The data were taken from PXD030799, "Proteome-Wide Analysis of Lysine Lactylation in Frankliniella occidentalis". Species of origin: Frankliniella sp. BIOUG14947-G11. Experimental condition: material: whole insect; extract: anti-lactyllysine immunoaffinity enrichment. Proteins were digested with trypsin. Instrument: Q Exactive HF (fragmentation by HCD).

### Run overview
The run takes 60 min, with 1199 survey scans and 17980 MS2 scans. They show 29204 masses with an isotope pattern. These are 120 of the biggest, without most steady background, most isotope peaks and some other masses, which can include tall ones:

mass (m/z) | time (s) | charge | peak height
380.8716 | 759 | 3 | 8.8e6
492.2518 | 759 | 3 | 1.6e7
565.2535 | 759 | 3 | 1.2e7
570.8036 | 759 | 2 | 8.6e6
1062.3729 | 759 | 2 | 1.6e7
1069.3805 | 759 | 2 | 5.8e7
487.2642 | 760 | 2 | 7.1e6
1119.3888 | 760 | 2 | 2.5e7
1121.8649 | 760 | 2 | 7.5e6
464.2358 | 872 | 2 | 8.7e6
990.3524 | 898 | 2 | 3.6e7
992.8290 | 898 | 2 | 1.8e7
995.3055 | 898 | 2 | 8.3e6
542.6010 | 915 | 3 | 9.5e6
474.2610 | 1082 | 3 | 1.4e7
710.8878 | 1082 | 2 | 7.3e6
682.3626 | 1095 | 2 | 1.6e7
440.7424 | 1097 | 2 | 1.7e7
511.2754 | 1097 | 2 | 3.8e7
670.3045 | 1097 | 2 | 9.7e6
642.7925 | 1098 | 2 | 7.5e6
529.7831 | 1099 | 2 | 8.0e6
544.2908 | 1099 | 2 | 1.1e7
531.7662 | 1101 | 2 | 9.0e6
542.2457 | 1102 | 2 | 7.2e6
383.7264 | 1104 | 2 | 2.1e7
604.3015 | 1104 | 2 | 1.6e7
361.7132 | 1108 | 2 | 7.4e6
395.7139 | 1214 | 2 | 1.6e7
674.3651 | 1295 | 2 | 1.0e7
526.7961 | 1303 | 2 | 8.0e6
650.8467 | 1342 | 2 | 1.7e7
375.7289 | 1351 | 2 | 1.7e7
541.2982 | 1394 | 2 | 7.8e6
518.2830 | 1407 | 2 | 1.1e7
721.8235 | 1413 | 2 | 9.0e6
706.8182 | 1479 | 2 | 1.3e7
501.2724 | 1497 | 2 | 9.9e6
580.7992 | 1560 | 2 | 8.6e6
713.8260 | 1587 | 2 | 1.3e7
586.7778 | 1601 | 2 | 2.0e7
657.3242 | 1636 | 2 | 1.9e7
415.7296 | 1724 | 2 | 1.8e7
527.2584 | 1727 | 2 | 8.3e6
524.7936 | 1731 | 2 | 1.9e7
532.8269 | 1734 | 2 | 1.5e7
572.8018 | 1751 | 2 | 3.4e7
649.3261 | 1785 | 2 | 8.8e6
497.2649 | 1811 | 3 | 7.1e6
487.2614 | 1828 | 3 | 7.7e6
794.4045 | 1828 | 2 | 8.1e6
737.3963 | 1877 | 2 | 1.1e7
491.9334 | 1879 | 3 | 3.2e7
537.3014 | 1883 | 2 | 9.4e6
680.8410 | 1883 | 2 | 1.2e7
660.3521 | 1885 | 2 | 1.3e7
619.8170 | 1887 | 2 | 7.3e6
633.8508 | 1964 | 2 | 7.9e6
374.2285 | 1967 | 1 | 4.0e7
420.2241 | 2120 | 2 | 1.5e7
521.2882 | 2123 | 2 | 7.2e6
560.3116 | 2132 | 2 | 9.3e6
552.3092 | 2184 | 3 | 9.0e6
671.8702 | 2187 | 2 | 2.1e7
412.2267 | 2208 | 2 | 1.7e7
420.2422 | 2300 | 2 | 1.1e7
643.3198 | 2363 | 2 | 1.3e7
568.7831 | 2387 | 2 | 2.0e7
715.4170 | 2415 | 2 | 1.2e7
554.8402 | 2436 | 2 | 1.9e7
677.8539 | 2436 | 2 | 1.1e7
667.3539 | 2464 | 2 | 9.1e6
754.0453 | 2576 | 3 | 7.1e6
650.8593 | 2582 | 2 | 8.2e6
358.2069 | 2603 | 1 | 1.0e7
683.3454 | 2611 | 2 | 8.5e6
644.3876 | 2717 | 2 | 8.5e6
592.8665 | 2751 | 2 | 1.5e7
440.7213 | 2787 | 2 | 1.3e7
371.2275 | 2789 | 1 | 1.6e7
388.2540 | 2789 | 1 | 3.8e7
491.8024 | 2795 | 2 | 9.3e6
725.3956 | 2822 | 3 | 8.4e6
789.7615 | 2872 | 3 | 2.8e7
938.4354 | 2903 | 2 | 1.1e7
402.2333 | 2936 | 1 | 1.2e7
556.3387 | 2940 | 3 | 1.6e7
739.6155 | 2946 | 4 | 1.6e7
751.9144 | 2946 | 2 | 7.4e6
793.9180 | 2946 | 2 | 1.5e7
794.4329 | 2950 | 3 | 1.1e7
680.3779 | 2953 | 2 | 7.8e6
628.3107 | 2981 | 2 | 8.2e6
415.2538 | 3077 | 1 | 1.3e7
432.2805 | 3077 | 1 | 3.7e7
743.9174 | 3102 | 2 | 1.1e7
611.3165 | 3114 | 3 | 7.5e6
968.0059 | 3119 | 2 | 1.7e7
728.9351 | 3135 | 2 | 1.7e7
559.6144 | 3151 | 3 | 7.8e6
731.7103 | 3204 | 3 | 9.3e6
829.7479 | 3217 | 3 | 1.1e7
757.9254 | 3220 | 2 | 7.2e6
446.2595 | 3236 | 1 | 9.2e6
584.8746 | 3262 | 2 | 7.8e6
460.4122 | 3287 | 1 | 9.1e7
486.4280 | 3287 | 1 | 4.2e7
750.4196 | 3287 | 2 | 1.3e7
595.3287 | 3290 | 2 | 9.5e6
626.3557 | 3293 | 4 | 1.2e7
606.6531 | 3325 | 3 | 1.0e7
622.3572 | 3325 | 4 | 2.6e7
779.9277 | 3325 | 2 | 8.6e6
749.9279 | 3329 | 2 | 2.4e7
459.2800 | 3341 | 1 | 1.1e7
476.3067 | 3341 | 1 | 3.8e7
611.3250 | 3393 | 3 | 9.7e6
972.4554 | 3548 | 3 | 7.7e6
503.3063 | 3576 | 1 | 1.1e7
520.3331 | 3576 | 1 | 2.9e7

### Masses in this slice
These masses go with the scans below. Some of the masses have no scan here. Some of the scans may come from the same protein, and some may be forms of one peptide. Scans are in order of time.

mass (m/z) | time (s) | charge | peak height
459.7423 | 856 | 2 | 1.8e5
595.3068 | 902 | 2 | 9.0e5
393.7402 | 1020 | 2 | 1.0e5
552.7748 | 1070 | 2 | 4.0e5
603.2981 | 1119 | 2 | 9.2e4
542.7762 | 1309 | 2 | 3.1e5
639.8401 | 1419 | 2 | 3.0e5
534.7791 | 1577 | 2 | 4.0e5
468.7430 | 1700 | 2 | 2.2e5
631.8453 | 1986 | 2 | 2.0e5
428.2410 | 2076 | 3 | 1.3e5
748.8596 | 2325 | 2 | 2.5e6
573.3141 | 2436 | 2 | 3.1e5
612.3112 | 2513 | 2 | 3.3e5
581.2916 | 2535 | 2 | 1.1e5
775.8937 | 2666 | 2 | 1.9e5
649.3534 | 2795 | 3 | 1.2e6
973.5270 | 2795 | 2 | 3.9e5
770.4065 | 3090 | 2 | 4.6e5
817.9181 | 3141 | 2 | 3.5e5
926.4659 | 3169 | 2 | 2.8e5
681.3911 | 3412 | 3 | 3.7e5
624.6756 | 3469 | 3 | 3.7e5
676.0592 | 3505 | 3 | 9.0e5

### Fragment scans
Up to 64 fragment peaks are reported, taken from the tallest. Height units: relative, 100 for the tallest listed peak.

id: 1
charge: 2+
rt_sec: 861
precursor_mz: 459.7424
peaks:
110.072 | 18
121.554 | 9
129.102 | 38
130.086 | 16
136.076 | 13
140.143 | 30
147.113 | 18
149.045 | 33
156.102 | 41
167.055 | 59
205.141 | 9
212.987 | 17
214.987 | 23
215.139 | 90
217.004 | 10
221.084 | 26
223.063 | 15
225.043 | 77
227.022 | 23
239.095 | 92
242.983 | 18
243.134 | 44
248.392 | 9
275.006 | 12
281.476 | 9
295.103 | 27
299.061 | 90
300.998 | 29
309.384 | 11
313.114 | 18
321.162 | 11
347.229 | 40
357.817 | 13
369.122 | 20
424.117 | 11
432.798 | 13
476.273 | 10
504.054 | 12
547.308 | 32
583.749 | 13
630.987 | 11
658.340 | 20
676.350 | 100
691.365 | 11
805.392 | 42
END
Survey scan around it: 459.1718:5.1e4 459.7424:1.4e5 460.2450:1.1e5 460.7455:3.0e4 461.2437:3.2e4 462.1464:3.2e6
Best hit: LEEAEK(lac)K, 0.90
From: Troponin T isoform X2 (LOC113203196, A0A9C6UA30, Frankliniella occidentalis)
Interpreted peaks: 129.102 = y1-18, 130.086 = y1-17, 147.113 = y1, 215.139 = a2, 243.134 = b2, 347.229 = y2, 476.273 = y3, 547.308 = y4, 658.340 = y5-18, 676.350 = y5, 805.392 = y6

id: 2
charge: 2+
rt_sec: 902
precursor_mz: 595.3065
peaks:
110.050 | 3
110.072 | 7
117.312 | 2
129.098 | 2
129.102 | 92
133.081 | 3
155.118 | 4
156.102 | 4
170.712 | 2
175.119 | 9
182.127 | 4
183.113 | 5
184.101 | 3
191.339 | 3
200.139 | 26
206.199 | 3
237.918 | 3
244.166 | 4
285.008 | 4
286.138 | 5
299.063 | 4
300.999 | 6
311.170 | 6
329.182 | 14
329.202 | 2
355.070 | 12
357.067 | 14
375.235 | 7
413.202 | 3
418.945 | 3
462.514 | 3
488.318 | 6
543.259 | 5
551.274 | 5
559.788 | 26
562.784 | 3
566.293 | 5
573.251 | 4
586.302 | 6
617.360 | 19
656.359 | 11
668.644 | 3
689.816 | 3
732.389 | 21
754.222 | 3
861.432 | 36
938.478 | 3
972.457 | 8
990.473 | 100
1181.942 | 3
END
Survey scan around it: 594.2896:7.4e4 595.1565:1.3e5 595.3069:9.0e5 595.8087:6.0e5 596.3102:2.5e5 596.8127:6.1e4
Best hit: AKEEDELK(lac)R, 0.90
From: Troponin T isoform X2 (LOC113203196, A0A9C6UA30, Frankliniella occidentalis)
Interpreted peaks: 175.119 = y1, 182.127 = b2-18, 183.113 = b2-17, 200.139 = b2, 311.170 = b3-18, 329.182 = b3, 375.235 = y2, 488.318 = y3, 551.274 = y8-17^2, 559.788 = y8^2, 573.251 = b5, 586.302 = precursor-18^2, 617.360 = y4, 732.389 = y5, 861.432 = y6, 972.457 = y7-18, 990.473 = y7

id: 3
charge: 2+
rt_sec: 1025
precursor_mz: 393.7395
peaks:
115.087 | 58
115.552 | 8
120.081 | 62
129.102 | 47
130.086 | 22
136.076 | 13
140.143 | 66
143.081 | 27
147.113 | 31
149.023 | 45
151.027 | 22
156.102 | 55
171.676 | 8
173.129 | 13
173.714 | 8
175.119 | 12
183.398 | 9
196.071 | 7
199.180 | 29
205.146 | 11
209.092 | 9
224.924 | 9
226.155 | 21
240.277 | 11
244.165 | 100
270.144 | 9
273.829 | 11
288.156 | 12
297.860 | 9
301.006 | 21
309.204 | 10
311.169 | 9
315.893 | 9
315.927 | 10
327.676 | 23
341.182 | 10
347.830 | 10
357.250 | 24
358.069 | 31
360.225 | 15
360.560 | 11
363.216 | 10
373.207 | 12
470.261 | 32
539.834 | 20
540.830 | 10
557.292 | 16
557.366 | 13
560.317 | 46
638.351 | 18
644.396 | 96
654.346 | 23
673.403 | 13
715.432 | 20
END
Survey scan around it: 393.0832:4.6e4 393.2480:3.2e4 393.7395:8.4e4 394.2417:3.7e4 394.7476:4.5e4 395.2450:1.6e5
Best hit: AASK(lac)LPK, 0.90
From: Troponin T isoform X2 (LOC113203196, A0A9C6UA30, Frankliniella occidentalis)
Interpreted peaks: 115.087 = a2, 129.102 = y1-18, 130.086 = y1-17, 143.081 = b2, 147.113 = y1, 226.155 = y2-18, 244.165 = y2, 357.250 = y3, 557.366 = y4, 644.396 = y5, 715.432 = y6

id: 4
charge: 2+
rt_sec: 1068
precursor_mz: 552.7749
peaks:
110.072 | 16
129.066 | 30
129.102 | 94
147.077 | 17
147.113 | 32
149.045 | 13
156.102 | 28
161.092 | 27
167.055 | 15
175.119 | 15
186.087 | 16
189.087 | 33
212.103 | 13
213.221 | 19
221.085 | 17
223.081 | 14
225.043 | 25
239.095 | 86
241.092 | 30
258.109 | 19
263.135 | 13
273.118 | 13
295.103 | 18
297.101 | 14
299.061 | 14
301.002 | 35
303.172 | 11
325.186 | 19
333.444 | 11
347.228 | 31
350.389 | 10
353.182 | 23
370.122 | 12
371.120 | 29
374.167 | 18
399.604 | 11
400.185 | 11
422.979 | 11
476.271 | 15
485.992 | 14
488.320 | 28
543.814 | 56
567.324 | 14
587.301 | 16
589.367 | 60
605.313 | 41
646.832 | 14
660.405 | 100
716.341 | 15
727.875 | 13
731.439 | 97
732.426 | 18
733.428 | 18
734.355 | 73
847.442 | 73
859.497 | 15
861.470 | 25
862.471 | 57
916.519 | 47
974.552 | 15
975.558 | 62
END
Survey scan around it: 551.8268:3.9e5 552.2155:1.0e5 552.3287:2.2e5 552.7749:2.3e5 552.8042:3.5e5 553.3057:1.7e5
Best hit: EQLEEEK(lac)K, 0.90
From: Troponin T isoform X2 (LOC113203196, A0A9C6UA30, Frankliniella occidentalis)
Interpreted peaks: 129.102 = y1-18, 147.113 = y1, 258.109 = b2, 347.228 = y2, 353.182 = b3-18, 476.271 = y3, 587.301 = y4-18, 605.313 = y4, 716.341 = y5-18, 734.355 = y5, 847.442 = y6

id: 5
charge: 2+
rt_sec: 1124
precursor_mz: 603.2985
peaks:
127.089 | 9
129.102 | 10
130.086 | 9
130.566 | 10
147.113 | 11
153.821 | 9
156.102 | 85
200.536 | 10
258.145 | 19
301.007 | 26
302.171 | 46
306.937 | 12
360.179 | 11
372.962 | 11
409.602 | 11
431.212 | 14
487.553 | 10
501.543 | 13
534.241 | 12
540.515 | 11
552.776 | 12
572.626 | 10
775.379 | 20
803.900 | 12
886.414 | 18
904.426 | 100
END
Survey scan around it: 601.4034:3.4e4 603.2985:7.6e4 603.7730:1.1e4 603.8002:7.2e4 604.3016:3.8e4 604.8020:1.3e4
Best hit: TK(lac)EQLEEEK, 0.90
From: Troponin T isoform X2 (LOC113203196, A0A9C6UA30, Frankliniella occidentalis)
Interpreted peaks: 129.102 = y1-18, 130.086 = y1-17, 147.113 = y1, 258.145 = y2-18, 302.171 = b2, 431.212 = b3, 534.241 = y4, 552.776 = y8^2, 775.379 = y6, 886.414 = y7-18, 904.426 = y7

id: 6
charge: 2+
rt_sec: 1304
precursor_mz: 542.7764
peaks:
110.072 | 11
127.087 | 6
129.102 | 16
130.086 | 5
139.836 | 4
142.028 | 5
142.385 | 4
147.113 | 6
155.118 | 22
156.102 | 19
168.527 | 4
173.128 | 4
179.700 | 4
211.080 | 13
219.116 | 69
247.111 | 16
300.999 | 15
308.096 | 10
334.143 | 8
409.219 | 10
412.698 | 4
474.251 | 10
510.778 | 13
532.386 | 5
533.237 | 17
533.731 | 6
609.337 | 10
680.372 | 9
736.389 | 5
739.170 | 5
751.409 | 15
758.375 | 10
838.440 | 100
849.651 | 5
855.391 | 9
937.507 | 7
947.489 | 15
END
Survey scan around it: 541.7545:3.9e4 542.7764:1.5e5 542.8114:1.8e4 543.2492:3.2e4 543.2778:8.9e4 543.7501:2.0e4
Best hit: M(ox)VSAAK(lac)YAR, 0.90
From: ATP synthase subunit gamma (LOC113202851, A0A6J1RXL7, Frankliniella occidentalis)
Interpreted peaks: 219.116 = a2, 247.111 = b2, 334.143 = b3, 409.219 = y3, 510.778 = precursor-64^2, 609.337 = y4, 680.372 = y5, 751.409 = y6, 838.440 = y7, 937.507 = y8

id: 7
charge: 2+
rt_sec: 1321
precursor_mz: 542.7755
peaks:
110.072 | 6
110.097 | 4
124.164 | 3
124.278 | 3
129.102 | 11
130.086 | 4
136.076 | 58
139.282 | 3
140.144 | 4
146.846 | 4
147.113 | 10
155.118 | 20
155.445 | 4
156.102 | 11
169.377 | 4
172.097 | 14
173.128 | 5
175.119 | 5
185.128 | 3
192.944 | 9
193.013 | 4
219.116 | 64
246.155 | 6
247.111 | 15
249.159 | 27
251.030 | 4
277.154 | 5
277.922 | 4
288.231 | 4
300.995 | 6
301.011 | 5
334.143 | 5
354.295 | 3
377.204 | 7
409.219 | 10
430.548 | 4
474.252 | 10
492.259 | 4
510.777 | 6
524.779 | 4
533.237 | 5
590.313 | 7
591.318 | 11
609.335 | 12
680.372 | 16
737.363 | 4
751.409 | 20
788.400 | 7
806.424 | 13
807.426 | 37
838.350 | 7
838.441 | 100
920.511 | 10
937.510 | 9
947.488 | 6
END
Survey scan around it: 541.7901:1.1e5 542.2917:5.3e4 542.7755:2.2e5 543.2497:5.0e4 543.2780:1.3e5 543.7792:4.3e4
The same precursor as scan 6 and at about the same time. Recurring here: scan 6's b2, b3, y3, y4, y5, y6, y7 and y8.
Best hit: M(ox)VSAAK(lac)YAR, 0.90
From: ATP synthase subunit gamma (LOC113202851, A0A6J1RXL7, Frankliniella occidentalis)
Interpreted peaks: 136.076 = imm(Y), 175.119 = y1, 219.116 = a2, 246.155 = y2, 247.111 = b2, 334.143 = b3, 409.219 = y3, 510.777 = precursor-64^2, 609.335 = y4, 680.372 = y5, 751.409 = y6, 838.441 = y7, 937.510 = y8

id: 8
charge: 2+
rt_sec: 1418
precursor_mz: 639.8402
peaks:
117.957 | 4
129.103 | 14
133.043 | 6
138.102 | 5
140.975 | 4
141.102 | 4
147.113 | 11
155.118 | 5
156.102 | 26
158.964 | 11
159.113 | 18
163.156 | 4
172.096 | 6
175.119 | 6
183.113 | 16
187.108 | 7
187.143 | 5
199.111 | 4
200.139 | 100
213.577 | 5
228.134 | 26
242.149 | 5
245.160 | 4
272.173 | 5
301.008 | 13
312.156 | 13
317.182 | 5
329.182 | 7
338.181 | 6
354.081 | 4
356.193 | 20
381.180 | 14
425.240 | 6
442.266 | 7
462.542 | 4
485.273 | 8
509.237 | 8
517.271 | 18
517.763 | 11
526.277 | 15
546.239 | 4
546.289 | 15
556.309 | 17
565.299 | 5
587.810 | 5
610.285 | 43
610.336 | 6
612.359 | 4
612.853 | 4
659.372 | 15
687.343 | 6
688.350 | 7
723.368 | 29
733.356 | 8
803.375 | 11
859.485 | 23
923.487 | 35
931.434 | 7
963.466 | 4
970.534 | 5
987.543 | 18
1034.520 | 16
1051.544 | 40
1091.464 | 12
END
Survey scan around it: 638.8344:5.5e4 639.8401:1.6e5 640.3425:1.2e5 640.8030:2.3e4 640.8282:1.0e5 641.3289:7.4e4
Best hit: NIQK(lac)ITQSM(ox)K, 0.90
From: ATP synthase subunit gamma (LOC113202851, A0A6J1RXL7, Frankliniella occidentalis)
Interpreted peaks: 129.103 = y1-18, 147.113 = y1, 200.139 = a2, 228.134 = b2, 242.149 = int IQ, 317.182 = y3-64, 329.182 = int QK(lac), 338.181 = b3-18, 356.193 = b3, 381.180 = y3, 442.266 = int IQK(lac), 509.237 = y4, 517.271 = y8-18^2, 517.763 = y8-17^2, 526.277 = y8^2, 546.289 = y5-64, 556.309 = b4, 610.285 = y5, 659.372 = y6-64, 723.368 = y6, 859.485 = y7-64, 923.487 = y7, 987.543 = y8-64, 1034.520 = y8-17, 1051.544 = y8

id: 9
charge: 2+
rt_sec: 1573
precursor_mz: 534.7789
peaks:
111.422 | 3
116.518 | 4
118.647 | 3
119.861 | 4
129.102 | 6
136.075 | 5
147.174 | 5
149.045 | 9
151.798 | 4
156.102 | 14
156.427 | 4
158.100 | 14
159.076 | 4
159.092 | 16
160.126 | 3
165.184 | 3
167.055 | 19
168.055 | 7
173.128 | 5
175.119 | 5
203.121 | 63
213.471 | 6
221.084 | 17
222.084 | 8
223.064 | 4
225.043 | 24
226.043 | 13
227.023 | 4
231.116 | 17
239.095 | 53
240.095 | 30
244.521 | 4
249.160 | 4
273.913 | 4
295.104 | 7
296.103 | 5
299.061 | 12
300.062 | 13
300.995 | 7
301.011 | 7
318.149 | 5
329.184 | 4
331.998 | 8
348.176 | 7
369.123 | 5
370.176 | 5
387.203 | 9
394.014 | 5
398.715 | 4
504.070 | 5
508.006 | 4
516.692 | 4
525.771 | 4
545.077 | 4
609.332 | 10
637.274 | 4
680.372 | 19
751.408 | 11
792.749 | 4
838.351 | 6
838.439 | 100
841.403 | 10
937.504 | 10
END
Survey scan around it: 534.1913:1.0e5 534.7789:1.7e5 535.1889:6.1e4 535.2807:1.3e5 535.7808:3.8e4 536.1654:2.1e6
Relative to scan 7, this peptide measures about 15.99 Da lighter. The peaks in common include scan 7's y1, y4, y5, y6, y7 and y8. Moved by the same mass: that scan's b2 to 231.116, b3 to 318.149.
Best hit: MVSAAK(lac)YAR, 0.90
From: ATP synthase subunit gamma (LOC113202851, A0A6J1RXL7, Frankliniella occidentalis)
Interpreted peaks: 136.075 = imm(Y), 175.119 = y1, 203.121 = a2, 231.116 = b2, 318.149 = b3, 329.184 = int VSAA, 525.771 = precursor-18^2, 609.332 = y4, 680.372 = y5, 751.408 = y6, 838.439 = y7, 937.504 = y8

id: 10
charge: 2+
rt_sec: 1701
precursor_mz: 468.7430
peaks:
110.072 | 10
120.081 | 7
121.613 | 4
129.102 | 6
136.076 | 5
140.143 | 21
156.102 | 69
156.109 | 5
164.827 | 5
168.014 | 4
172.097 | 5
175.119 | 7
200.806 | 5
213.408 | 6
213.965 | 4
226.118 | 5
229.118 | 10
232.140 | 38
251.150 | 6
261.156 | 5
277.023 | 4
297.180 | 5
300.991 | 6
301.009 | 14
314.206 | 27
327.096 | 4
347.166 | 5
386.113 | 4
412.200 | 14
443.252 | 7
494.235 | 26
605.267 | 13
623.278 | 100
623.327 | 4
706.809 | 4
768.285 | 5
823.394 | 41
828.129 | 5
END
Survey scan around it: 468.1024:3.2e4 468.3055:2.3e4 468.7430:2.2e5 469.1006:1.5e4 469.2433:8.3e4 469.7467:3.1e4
Best hit: LK(lac)EFDGR, 0.90
From: Troponin T isoform X2 (LOC113203196, A0A9C6UA30, Frankliniella occidentalis)
Interpreted peaks: 120.081 = imm(F), 175.119 = y1, 232.140 = y2, 297.180 = b2-17, 314.206 = b2, 347.166 = y3, 412.200 = y6^2, 443.252 = b3, 494.235 = y4, 605.267 = y5-18, 623.278 = y5, 823.394 = y6

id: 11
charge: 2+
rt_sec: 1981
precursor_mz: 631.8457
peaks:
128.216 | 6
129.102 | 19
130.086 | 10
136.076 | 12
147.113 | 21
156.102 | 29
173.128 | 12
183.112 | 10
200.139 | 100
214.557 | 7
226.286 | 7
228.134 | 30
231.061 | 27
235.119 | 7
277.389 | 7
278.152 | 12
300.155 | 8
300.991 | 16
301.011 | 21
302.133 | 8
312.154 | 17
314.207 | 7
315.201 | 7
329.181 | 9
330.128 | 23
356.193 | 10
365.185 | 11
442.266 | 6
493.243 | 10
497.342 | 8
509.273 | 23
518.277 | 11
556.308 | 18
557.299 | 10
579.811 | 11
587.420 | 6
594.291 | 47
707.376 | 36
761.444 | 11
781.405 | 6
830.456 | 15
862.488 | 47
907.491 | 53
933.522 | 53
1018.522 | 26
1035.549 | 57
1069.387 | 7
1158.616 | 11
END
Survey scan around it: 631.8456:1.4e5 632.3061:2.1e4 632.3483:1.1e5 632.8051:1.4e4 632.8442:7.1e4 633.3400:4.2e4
Against scan 8, the neutral mass is about 15.99 Da lighter. Shared peaks include scan 8's b2, b3, b4 and y1. Moved by the same mass: scan 8's y3 to 365.185, y4 to 493.243, y5 to 594.291, y6 to 707.376, y7 to 907.491.
Best hit: NIQK(lac)ITQSMK, 0.90
From: ATP synthase subunit gamma (LOC113202851, A0A6J1RXL7, Frankliniella occidentalis)
Interpreted peaks: 129.102 = y1-18, 130.086 = y1-17, 147.113 = y1, 200.139 = a2, 228.134 = b2, 278.152 = y2, 314.207 = int K(lac)I, 329.181 = int QK(lac), 356.193 = b3, 365.185 = y3, 442.266 = int IQK(lac), 493.243 = y4, 509.273 = y8-18^2, 518.277 = y8^2, 556.308 = b4, 594.291 = y5, 707.376 = y6, 907.491 = y7, 1018.522 = y8-17, 1035.549 = y8

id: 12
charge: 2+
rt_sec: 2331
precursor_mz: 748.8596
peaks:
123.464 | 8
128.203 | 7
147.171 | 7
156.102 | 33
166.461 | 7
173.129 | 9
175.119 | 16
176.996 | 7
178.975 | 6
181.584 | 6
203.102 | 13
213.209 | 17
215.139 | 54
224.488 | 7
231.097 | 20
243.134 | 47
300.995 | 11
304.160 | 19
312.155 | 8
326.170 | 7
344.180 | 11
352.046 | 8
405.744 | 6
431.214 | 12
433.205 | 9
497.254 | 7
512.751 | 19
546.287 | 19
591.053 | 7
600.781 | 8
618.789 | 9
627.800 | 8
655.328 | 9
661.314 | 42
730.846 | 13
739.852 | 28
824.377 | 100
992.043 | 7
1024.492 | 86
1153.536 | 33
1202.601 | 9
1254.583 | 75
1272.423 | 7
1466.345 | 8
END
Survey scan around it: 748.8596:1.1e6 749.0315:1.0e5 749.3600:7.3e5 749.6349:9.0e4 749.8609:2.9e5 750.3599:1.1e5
Best hit: LETEK(lac)YDLEER, 0.90
From: Troponin T isoform X2 (LOC113203196, A0A9C6UA30, Frankliniella occidentalis)
Interpreted peaks: 175.119 = y1, 203.102 = int ET-28, 215.139 = a2, 231.097 = int ET, 243.134 = b2, 304.160 = y2, 326.170 = b3-18, 344.180 = b3, 431.214 = int TEK(lac), 433.205 = y3, 512.751 = y7^2, 546.287 = y4, 618.789 = y9-18^2, 627.800 = y9^2, 655.328 = b5-18, 661.314 = y5, 739.852 = precursor-18^2, 824.377 = y6, 1024.492 = y7, 1153.536 = y8, 1254.583 = y9

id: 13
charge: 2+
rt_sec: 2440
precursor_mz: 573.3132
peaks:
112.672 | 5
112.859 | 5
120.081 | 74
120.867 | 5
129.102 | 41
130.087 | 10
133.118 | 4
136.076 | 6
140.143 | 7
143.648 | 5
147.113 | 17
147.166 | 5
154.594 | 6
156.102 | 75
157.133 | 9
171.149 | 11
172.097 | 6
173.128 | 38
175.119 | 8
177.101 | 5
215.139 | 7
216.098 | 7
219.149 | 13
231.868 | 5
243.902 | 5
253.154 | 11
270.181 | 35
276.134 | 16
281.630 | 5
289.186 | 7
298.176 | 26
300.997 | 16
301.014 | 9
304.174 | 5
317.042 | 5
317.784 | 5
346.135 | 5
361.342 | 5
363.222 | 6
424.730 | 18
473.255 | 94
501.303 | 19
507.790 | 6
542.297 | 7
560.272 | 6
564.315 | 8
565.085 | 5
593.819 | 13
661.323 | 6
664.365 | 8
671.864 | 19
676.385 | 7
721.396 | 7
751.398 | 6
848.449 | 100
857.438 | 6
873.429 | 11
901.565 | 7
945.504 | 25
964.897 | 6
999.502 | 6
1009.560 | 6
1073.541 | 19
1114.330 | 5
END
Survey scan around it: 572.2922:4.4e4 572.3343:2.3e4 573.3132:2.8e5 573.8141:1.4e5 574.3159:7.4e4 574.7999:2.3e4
Best hit: K(lac)PPSFLDAAK, 0.90
From: ATP synthase subunit gamma (LOC113202851, A0A6J1RXL7, Frankliniella occidentalis)
Interpreted peaks: 120.081 = imm(F), 129.102 = y1-18, 130.087 = y1-17, 147.113 = y1, 173.128 = a1, 270.181 = a2, 289.186 = y3, 298.176 = b2, 424.730 = y8^2, 473.255 = y9^2, 542.297 = int PPSFL, 560.272 = int PSFLD, 664.365 = y6, 751.398 = y7, 848.449 = y8, 857.438 = b7, 945.504 = y9

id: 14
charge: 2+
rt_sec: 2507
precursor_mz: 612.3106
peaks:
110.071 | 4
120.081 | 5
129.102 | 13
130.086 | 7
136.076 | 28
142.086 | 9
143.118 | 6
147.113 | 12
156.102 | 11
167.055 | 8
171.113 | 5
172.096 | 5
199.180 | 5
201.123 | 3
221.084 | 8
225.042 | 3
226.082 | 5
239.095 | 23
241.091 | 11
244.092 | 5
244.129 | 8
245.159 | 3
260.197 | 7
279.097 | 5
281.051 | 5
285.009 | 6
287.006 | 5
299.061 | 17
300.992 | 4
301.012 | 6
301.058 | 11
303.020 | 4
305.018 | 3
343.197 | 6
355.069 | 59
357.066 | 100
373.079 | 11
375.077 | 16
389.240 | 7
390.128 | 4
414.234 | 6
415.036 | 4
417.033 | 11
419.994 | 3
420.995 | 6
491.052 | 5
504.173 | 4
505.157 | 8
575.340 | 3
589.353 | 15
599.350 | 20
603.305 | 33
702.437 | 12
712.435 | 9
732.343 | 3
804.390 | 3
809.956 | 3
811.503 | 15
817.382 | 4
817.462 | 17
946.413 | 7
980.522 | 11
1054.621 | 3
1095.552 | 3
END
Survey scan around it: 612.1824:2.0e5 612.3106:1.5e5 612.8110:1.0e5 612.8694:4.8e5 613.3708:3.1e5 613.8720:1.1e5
Best hit: QDYDLK(lac)ELK, 0.90
From: Troponin T isoform X2 (LOC113203196, A0A9C6UA30, Frankliniella occidentalis)
Interpreted peaks: 129.102 = y1-18, 130.086 = y1-17, 136.076 = imm(Y), 147.113 = y1, 226.082 = b2-18, 244.092 = b2, 260.197 = y2, 389.240 = y3, 390.128 = b3-17, 504.173 = b4-18, 505.157 = b4-17, 589.353 = y4, 603.305 = precursor-18^2, 702.437 = y5, 817.462 = y6, 946.413 = b7-18, 980.522 = y7, 1095.552 = y8

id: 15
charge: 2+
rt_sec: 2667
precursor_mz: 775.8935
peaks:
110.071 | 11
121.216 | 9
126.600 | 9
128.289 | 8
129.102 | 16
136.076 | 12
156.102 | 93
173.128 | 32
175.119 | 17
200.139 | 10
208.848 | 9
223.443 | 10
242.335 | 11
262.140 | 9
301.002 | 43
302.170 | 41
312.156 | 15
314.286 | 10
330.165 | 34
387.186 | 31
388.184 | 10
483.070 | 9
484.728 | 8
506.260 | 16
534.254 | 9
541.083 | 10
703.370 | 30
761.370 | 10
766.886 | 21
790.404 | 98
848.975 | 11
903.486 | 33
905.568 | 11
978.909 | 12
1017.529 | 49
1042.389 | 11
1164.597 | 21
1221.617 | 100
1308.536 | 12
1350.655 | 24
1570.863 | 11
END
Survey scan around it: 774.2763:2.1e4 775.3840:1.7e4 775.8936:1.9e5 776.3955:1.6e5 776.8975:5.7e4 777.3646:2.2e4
Best hit: K(lac)EGFNLSSAQIER, 0.90
From: Troponin T isoform X2 (LOC113203196, A0A9C6UA30, Frankliniella occidentalis)
Interpreted peaks: 173.128 = a1, 175.119 = y1, 302.170 = a2, 312.156 = b2-18, 330.165 = b2, 387.186 = b3, 506.260 = a4, 534.254 = b4, 703.370 = y6, 766.886 = precursor-18^2, 790.404 = y7, 903.486 = y8, 1017.529 = y9, 1164.597 = y10, 1221.617 = y11, 1350.655 = y12

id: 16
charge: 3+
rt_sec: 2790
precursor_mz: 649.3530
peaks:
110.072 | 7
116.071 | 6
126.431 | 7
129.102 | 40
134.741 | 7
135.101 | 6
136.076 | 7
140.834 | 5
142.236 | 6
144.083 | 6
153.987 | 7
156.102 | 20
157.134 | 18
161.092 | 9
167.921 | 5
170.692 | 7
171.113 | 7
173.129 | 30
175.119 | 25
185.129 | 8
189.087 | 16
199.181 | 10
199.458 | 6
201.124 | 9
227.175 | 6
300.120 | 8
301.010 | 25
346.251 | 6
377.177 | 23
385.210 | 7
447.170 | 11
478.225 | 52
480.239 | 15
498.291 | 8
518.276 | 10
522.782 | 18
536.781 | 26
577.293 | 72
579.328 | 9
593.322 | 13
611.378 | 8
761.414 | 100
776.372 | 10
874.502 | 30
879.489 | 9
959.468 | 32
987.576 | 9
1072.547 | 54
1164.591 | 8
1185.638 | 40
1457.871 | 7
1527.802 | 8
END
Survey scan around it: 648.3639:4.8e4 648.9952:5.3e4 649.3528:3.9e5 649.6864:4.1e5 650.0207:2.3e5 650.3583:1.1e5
Best hit: STEEKPSK(lac)LLIAVTSDR, 0.90
From: ATP synthase subunit gamma (LOC113202851, A0A6J1RXL7, Frankliniella occidentalis)
Interpreted peaks: 157.134 = int IA-28, 161.092 = a2, 171.113 = int AV, 173.129 = int VT-28, 175.119 = y1, 185.129 = int IA, 189.087 = b2, 199.181 = int LL-28, 201.124 = int VT, 227.175 = int LL, 300.120 = b3-18, 377.177 = y3, 385.210 = int PSK(lac), 447.170 = b4, 478.225 = y4, 480.239 = b8^2, 498.291 = int PSK(lac)L, 536.781 = b9^2, 577.293 = y5, 593.322 = b10^2, 611.378 = int PSK(lac)LL, 761.414 = y7, 874.502 = y8, 879.489 = y15^2, 959.468 = b8, 987.576 = y9, 1072.547 = b9, 1185.638 = b10

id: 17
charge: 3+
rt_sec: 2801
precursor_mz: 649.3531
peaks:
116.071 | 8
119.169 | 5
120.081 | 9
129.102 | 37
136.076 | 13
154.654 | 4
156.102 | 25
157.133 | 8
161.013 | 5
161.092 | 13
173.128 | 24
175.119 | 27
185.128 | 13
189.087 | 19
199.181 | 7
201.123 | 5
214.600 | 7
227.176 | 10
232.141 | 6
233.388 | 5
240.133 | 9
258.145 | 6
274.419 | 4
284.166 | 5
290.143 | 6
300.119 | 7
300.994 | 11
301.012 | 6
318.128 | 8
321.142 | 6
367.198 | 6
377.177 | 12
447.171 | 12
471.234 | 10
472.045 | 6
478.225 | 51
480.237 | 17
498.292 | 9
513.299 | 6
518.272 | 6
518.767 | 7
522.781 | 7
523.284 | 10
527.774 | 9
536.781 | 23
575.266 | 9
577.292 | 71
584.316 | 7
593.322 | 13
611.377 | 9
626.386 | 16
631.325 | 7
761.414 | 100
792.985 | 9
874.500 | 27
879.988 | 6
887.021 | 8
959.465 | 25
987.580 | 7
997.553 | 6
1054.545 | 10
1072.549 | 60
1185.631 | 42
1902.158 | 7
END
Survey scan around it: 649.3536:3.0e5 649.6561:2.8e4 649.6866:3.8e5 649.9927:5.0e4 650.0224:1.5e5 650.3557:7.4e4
Same precursor as scan 16 and at about the same time. Recurring here: scan 16's b10^2, y1, y3, y4, y5, y7, y8 and y9.
Best hit: STEEKPSK(lac)LLIAVTSDR, 0.90
From: ATP synthase subunit gamma (LOC113202851, A0A6J1RXL7, Frankliniella occidentalis)
Interpreted peaks: 157.133 = int IA-28, 161.092 = a2, 173.128 = int VT-28, 175.119 = y1, 185.128 = int IA, 189.087 = b2, 199.181 = int LL-28, 201.123 = int VT, 227.176 = int LL, 240.133 = int EK-18, 258.145 = int EK, 290.143 = y2, 300.119 = b3-18, 318.128 = b3, 377.177 = y3, 447.171 = b4, 471.234 = b8-18^2, 478.225 = y4, 480.237 = b8^2, 498.292 = int PSK(lac)L, 513.299 = int KPSK(lac), 527.774 = b9-18^2, 536.781 = b9^2, 575.266 = b5, 577.292 = y5, 584.316 = b10-18^2, 593.322 = b10^2, 611.377 = int PSK(lac)LL, 761.414 = y7, 874.500 = y8, 959.465 = b8, 987.580 = y9, 1054.545 = b9-18, 1072.549 = b9, 1185.631 = b10

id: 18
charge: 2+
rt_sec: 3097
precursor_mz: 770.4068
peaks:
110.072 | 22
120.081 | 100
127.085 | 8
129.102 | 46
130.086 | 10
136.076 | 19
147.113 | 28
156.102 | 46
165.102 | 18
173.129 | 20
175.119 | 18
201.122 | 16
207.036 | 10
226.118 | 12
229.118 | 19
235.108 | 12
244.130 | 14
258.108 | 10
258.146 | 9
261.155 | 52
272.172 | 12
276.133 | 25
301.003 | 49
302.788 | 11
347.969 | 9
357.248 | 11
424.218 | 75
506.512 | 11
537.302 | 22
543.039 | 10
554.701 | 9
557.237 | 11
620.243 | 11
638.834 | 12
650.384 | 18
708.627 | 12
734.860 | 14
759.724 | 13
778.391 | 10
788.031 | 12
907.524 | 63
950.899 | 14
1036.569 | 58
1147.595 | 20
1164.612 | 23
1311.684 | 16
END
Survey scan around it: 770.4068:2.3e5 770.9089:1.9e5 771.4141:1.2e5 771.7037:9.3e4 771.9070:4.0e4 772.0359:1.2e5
Best hit: LDFQEGK(lac)IIYNK, 0.90
From: ATP synthase subunit gamma (LOC113202851, A0A6J1RXL7, Frankliniella occidentalis)
Interpreted peaks: 120.081 = imm(F), 129.102 = y1-18, 130.086 = y1-17, 136.076 = imm(Y), 147.113 = y1, 201.122 = a2, 229.118 = b2, 244.130 = y2-17, 258.108 = int QE, 258.146 = int GK(lac), 261.155 = y2, 276.133 = int FQ, 424.218 = y3, 537.302 = y4, 650.384 = y5, 907.524 = y7, 1036.569 = y8, 1147.595 = y9-17, 1311.684 = y10

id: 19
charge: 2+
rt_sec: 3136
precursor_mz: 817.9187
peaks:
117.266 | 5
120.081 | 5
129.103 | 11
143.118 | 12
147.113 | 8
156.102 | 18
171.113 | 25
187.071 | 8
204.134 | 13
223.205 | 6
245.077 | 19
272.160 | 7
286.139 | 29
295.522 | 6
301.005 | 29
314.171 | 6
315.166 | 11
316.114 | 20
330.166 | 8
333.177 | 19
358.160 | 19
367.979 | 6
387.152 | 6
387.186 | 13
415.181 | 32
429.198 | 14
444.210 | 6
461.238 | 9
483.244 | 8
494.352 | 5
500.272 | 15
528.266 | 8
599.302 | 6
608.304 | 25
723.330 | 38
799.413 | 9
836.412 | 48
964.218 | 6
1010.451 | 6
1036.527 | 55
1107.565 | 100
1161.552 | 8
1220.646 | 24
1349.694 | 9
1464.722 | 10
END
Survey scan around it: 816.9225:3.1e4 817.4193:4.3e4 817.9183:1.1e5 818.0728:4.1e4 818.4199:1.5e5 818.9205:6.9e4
Best hit: VADEIAK(lac)LDFQEGK, 0.90
From: ATP synthase subunit gamma (LOC113202851, A0A6J1RXL7, Frankliniella occidentalis)
Interpreted peaks: 120.081 = imm(F), 129.103 = y1-18, 143.118 = a2, 147.113 = y1, 171.113 = b2, 187.071 = int AD, 204.134 = y2, 245.077 = int DE, 272.160 = int AK(lac), 286.139 = b3, 314.171 = int EIA, 315.166 = y3-18, 316.114 = int ADE, 333.177 = y3, 358.160 = int DEI, 387.186 = a4, 415.181 = b4, 429.198 = int ADEI, 444.210 = y4-17, 461.238 = y4, 500.272 = a5, 528.266 = b5, 599.302 = b6, 608.304 = y5, 723.330 = y6, 799.413 = b7, 836.412 = y7, 1036.527 = y8, 1107.565 = y9, 1220.646 = y10, 1349.694 = y11, 1464.722 = y12

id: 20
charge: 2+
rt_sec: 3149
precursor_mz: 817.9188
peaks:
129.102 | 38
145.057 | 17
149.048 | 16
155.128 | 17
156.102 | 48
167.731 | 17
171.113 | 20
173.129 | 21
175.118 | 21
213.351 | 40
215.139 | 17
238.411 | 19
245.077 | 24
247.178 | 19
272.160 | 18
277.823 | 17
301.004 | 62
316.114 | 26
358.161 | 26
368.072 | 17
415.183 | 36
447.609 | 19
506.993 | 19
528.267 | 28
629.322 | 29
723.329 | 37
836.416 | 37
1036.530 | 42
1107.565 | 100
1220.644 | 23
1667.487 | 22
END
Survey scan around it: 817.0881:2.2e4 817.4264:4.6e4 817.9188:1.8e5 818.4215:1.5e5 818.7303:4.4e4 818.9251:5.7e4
Best hit: VADEIAK(lac)LDFQEGK, 0.40
From: ATP synthase subunit gamma (LOC113202851, A0A6J1RXL7, Frankliniella occidentalis), if the peptide is right
Interpreted peaks: 129.102 = y1-18, 171.113 = b2, 316.114 = int ADE, 358.161 = int DEI, 415.183 = b4, 528.267 = b5, 723.329 = y6, 836.416 = y7, 1036.530 = y8, 1107.565 = y9, 1220.644 = y10

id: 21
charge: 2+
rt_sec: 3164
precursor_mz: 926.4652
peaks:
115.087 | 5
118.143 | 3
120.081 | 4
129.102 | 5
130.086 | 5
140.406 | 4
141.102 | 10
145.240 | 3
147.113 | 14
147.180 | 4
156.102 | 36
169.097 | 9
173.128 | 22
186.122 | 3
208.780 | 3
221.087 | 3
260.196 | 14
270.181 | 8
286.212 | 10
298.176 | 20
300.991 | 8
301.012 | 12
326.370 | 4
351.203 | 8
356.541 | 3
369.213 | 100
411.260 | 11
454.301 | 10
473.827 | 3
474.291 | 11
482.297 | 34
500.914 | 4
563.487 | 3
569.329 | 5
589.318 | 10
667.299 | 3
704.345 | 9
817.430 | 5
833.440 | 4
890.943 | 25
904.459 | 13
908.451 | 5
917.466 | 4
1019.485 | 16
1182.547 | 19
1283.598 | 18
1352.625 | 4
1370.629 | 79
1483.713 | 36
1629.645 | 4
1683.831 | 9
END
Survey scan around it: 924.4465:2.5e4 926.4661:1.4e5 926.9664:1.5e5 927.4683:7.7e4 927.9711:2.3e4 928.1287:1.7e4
Best hit: APK(lac)ISTYDSLDDDVIK, 0.90
From: ATP synthase subunit gamma (LOC113202851, A0A6J1RXL7, Frankliniella occidentalis)
Interpreted peaks: 129.102 = y1-18, 130.086 = y1-17, 141.102 = a2, 147.113 = y1, 169.097 = b2, 260.196 = y2, 270.181 = int PK(lac)-28, 298.176 = int PK(lac), 351.203 = b3-18, 369.213 = b3, 411.260 = int PK(lac)I, 454.301 = a4, 474.291 = y4, 482.297 = b4, 569.329 = b5, 589.318 = y5, 704.345 = y6, 817.430 = y7, 833.440 = b7, 890.943 = y15^2, 904.459 = y8, 917.466 = precursor-18^2, 1019.485 = y9, 1182.547 = y10, 1283.598 = y11, 1352.625 = y12-18, 1370.629 = y12, 1483.713 = y13, 1683.831 = y14

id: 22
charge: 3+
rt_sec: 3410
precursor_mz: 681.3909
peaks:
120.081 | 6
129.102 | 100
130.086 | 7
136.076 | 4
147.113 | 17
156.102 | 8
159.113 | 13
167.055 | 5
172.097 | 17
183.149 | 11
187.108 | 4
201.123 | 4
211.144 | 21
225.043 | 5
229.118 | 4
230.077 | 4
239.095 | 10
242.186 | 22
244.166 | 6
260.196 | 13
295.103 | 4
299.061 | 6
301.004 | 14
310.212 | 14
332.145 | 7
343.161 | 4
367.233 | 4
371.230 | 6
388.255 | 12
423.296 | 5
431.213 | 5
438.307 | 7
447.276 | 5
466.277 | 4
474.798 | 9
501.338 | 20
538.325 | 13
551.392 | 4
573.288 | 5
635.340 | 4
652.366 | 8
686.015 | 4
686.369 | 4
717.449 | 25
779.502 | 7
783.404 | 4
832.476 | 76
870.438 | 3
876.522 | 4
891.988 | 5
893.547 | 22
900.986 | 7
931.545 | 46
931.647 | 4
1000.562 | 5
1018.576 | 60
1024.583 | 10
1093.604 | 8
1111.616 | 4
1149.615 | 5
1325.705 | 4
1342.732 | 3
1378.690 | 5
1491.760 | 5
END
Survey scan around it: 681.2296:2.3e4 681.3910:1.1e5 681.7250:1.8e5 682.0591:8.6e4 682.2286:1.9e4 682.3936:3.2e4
Best hit: IKPLVLDNM(ox)SVDK(lac)LQLK, 0.80
From: Troponin T isoform X2 (LOC113203196, A0A9C6UA30, Frankliniella occidentalis), if the peptide is right
Interpreted peaks: 129.102 = y1-18, 130.086 = y1-17, 147.113 = y1, 242.186 = b2, 260.196 = y2, 310.212 = int PLV, 343.161 = int LDN, 371.230 = y3-17, 388.255 = y3, 423.296 = int PLVL, 438.307 = int KPLV, 447.276 = b8^2, 501.338 = y4, 538.325 = int PLVLD, 551.392 = b5, 652.366 = int PLVLDN, 779.502 = b7, 876.522 = b8-17, 891.988 = b15^2, 893.547 = b8, 900.986 = y15^2, 1149.615 = y9, 1378.690 = y11, 1491.760 = y12

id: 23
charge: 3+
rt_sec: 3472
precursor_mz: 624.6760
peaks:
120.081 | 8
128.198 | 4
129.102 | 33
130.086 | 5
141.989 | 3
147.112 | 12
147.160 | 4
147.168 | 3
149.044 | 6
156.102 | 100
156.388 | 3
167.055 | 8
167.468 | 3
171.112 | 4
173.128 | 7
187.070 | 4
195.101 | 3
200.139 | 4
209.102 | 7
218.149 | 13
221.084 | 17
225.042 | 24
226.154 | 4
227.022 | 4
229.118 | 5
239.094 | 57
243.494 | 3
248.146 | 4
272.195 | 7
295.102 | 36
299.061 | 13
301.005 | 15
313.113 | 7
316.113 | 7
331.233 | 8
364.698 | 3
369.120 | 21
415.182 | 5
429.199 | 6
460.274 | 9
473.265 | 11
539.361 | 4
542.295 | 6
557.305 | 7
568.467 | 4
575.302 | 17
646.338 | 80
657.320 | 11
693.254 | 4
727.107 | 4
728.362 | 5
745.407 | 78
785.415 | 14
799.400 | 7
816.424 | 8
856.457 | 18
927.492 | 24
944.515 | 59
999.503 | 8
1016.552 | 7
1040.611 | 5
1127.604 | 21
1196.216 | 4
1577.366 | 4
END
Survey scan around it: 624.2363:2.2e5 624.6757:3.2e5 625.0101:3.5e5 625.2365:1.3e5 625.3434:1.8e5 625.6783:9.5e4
Best hit: KPPSFLDAAK(lac)VADEIAK, 0.90
From: ATP synthase subunit gamma (LOC113202851, A0A6J1RXL7, Frankliniella occidentalis)
Interpreted peaks: 120.081 = imm(F), 129.102 = y1-18, 130.086 = y1-17, 147.112 = y1, 200.139 = y2-18, 218.149 = y2, 226.154 = b2, 316.113 = int ADE, 331.233 = y3, 415.182 = int VADE, 429.199 = int ADEI, 460.274 = y4, 473.265 = y8^2, 542.295 = int PPSFL, 557.305 = b5, 575.302 = y5, 646.338 = y6, 657.320 = int PPSFLD, 745.407 = y7, 785.415 = b7, 856.457 = b8, 927.492 = b9, 1016.552 = y9, 1127.604 = b10

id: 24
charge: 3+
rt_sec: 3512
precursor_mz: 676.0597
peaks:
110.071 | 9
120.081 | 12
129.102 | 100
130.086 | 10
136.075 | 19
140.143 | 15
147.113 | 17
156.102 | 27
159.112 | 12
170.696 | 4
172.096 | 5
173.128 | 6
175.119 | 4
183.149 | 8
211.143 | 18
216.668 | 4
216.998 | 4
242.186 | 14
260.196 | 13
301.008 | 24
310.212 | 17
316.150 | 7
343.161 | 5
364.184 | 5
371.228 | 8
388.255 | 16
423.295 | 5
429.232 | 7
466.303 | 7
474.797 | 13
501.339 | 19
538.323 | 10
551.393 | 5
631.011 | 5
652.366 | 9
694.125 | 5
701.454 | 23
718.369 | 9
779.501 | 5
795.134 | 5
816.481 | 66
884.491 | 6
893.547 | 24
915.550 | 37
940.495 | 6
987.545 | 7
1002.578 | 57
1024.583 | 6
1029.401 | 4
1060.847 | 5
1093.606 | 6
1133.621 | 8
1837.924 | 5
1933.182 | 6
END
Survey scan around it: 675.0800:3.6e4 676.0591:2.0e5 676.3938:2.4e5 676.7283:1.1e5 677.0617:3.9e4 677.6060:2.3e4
Best hit: IKPLVLDNMSVDK(lac)LQLK, 0.90
From: Troponin T isoform X2 (LOC113203196, A0A9C6UA30, Frankliniella occidentalis)
Interpreted peaks: 129.102 = y1-18, 130.086 = y1-17, 147.113 = y1, 183.149 = int PL-28, 211.143 = int PL, 242.186 = b2, 260.196 = y2, 310.212 = int PLV, 316.150 = int DK(lac), 343.161 = int LDN, 371.228 = y3-17, 388.255 = y3, 423.295 = int PLVL, 429.232 = int DK(lac)L, 501.339 = y4, 538.323 = int PLVLD, 551.393 = b5, 652.366 = int PLVLDN, 701.454 = y5, 779.501 = b7, 816.481 = y6, 893.547 = b8, 915.550 = y7, 1002.578 = y8, 1024.583 = b9, 1093.606 = b10-18, 1133.621 = y9

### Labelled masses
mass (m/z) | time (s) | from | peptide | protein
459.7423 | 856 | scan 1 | LEEAEK(lac)K | Troponin T isoform X2 (A0A9C6UA30)
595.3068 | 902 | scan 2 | AKEEDELK(lac)R | Troponin T isoform X2 (A0A9C6UA30)
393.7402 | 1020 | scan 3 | AASK(lac)LPK | Troponin T isoform X2 (A0A9C6UA30)
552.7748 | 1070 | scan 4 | EQLEEEK(lac)K | Troponin T isoform X2 (A0A9C6UA30)
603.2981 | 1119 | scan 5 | TK(lac)EQLEEEK | Troponin T isoform X2 (A0A9C6UA30)
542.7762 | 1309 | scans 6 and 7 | M(ox)VSAAK(lac)YAR | ATP synthase subunit gamma (A0A6J1RXL7)
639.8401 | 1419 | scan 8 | NIQK(lac)ITQSM(ox)K | ATP synthase subunit gamma (A0A6J1RXL7)
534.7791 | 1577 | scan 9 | MVSAAK(lac)YAR | ATP synthase subunit gamma (A0A6J1RXL7)
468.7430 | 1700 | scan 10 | LK(lac)EFDGR | Troponin T isoform X2 (A0A9C6UA30)
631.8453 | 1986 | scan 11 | NIQK(lac)ITQSMK | ATP synthase subunit gamma (A0A6J1RXL7)
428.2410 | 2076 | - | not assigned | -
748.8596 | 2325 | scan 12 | LETEK(lac)YDLEER | Troponin T isoform X2 (A0A9C6UA30)
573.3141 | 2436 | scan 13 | K(lac)PPSFLDAAK | ATP synthase subunit gamma (A0A6J1RXL7)
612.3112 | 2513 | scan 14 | QDYDLK(lac)ELK | Troponin T isoform X2 (A0A9C6UA30)
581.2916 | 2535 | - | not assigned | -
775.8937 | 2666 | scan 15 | K(lac)EGFNLSSAQIER | Troponin T isoform X2 (A0A9C6UA30)
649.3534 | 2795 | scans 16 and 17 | STEEKPSK(lac)LLIAVTSDR | ATP synthase subunit gamma (A0A6J1RXL7)
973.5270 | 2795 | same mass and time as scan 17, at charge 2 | STEEKPSK(lac)LLIAVTSDR | ATP synthase subunit gamma (A0A6J1RXL7)
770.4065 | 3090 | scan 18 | LDFQEGK(lac)IIYNK | ATP synthase subunit gamma (A0A6J1RXL7)
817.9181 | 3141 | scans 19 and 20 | VADEIAK(lac)LDFQEGK | ATP synthase subunit gamma (A0A6J1RXL7)
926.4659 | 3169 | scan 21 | APK(lac)ISTYDSLDDDVIK | ATP synthase subunit gamma (A0A6J1RXL7)
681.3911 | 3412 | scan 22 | IKPLVLDNM(ox)SVDK(lac)LQLK (uncertain) | Troponin T isoform X2 (A0A9C6UA30), if the peptide is right
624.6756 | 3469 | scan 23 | KPPSFLDAAK(lac)VADEIAK | ATP synthase subunit gamma (A0A6J1RXL7)
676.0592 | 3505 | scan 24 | IKPLVLDNMSVDK(lac)LQLK | Troponin T isoform X2 (A0A9C6UA30)

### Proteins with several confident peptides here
- Scans 1, 2, 3, 4, 5, 10, 12, 14, 15 and 24: 10 peptides of Troponin T isoform X2 (LOC113203196, A0A9C6UA30, Frankliniella occidentalis). These scans cover residues 75-83, 132-138, 162-174, 177-186, 193-209, 220-230, 234-242 and 313-326 of its 395 residues. Scan 22 may belong here too.
- Scans 6, 7, 8, 9, 11, 13, 16, 17, 18, 19, 21 and 23: 8 peptides of ATP synthase subunit gamma (LOC113202851, A0A6J1RXL7, Frankliniella occidentalis). These scans cover residues 39-57, 83-99, 155-183 and 206-221 of its 291 residues. Scan 20 may belong here too.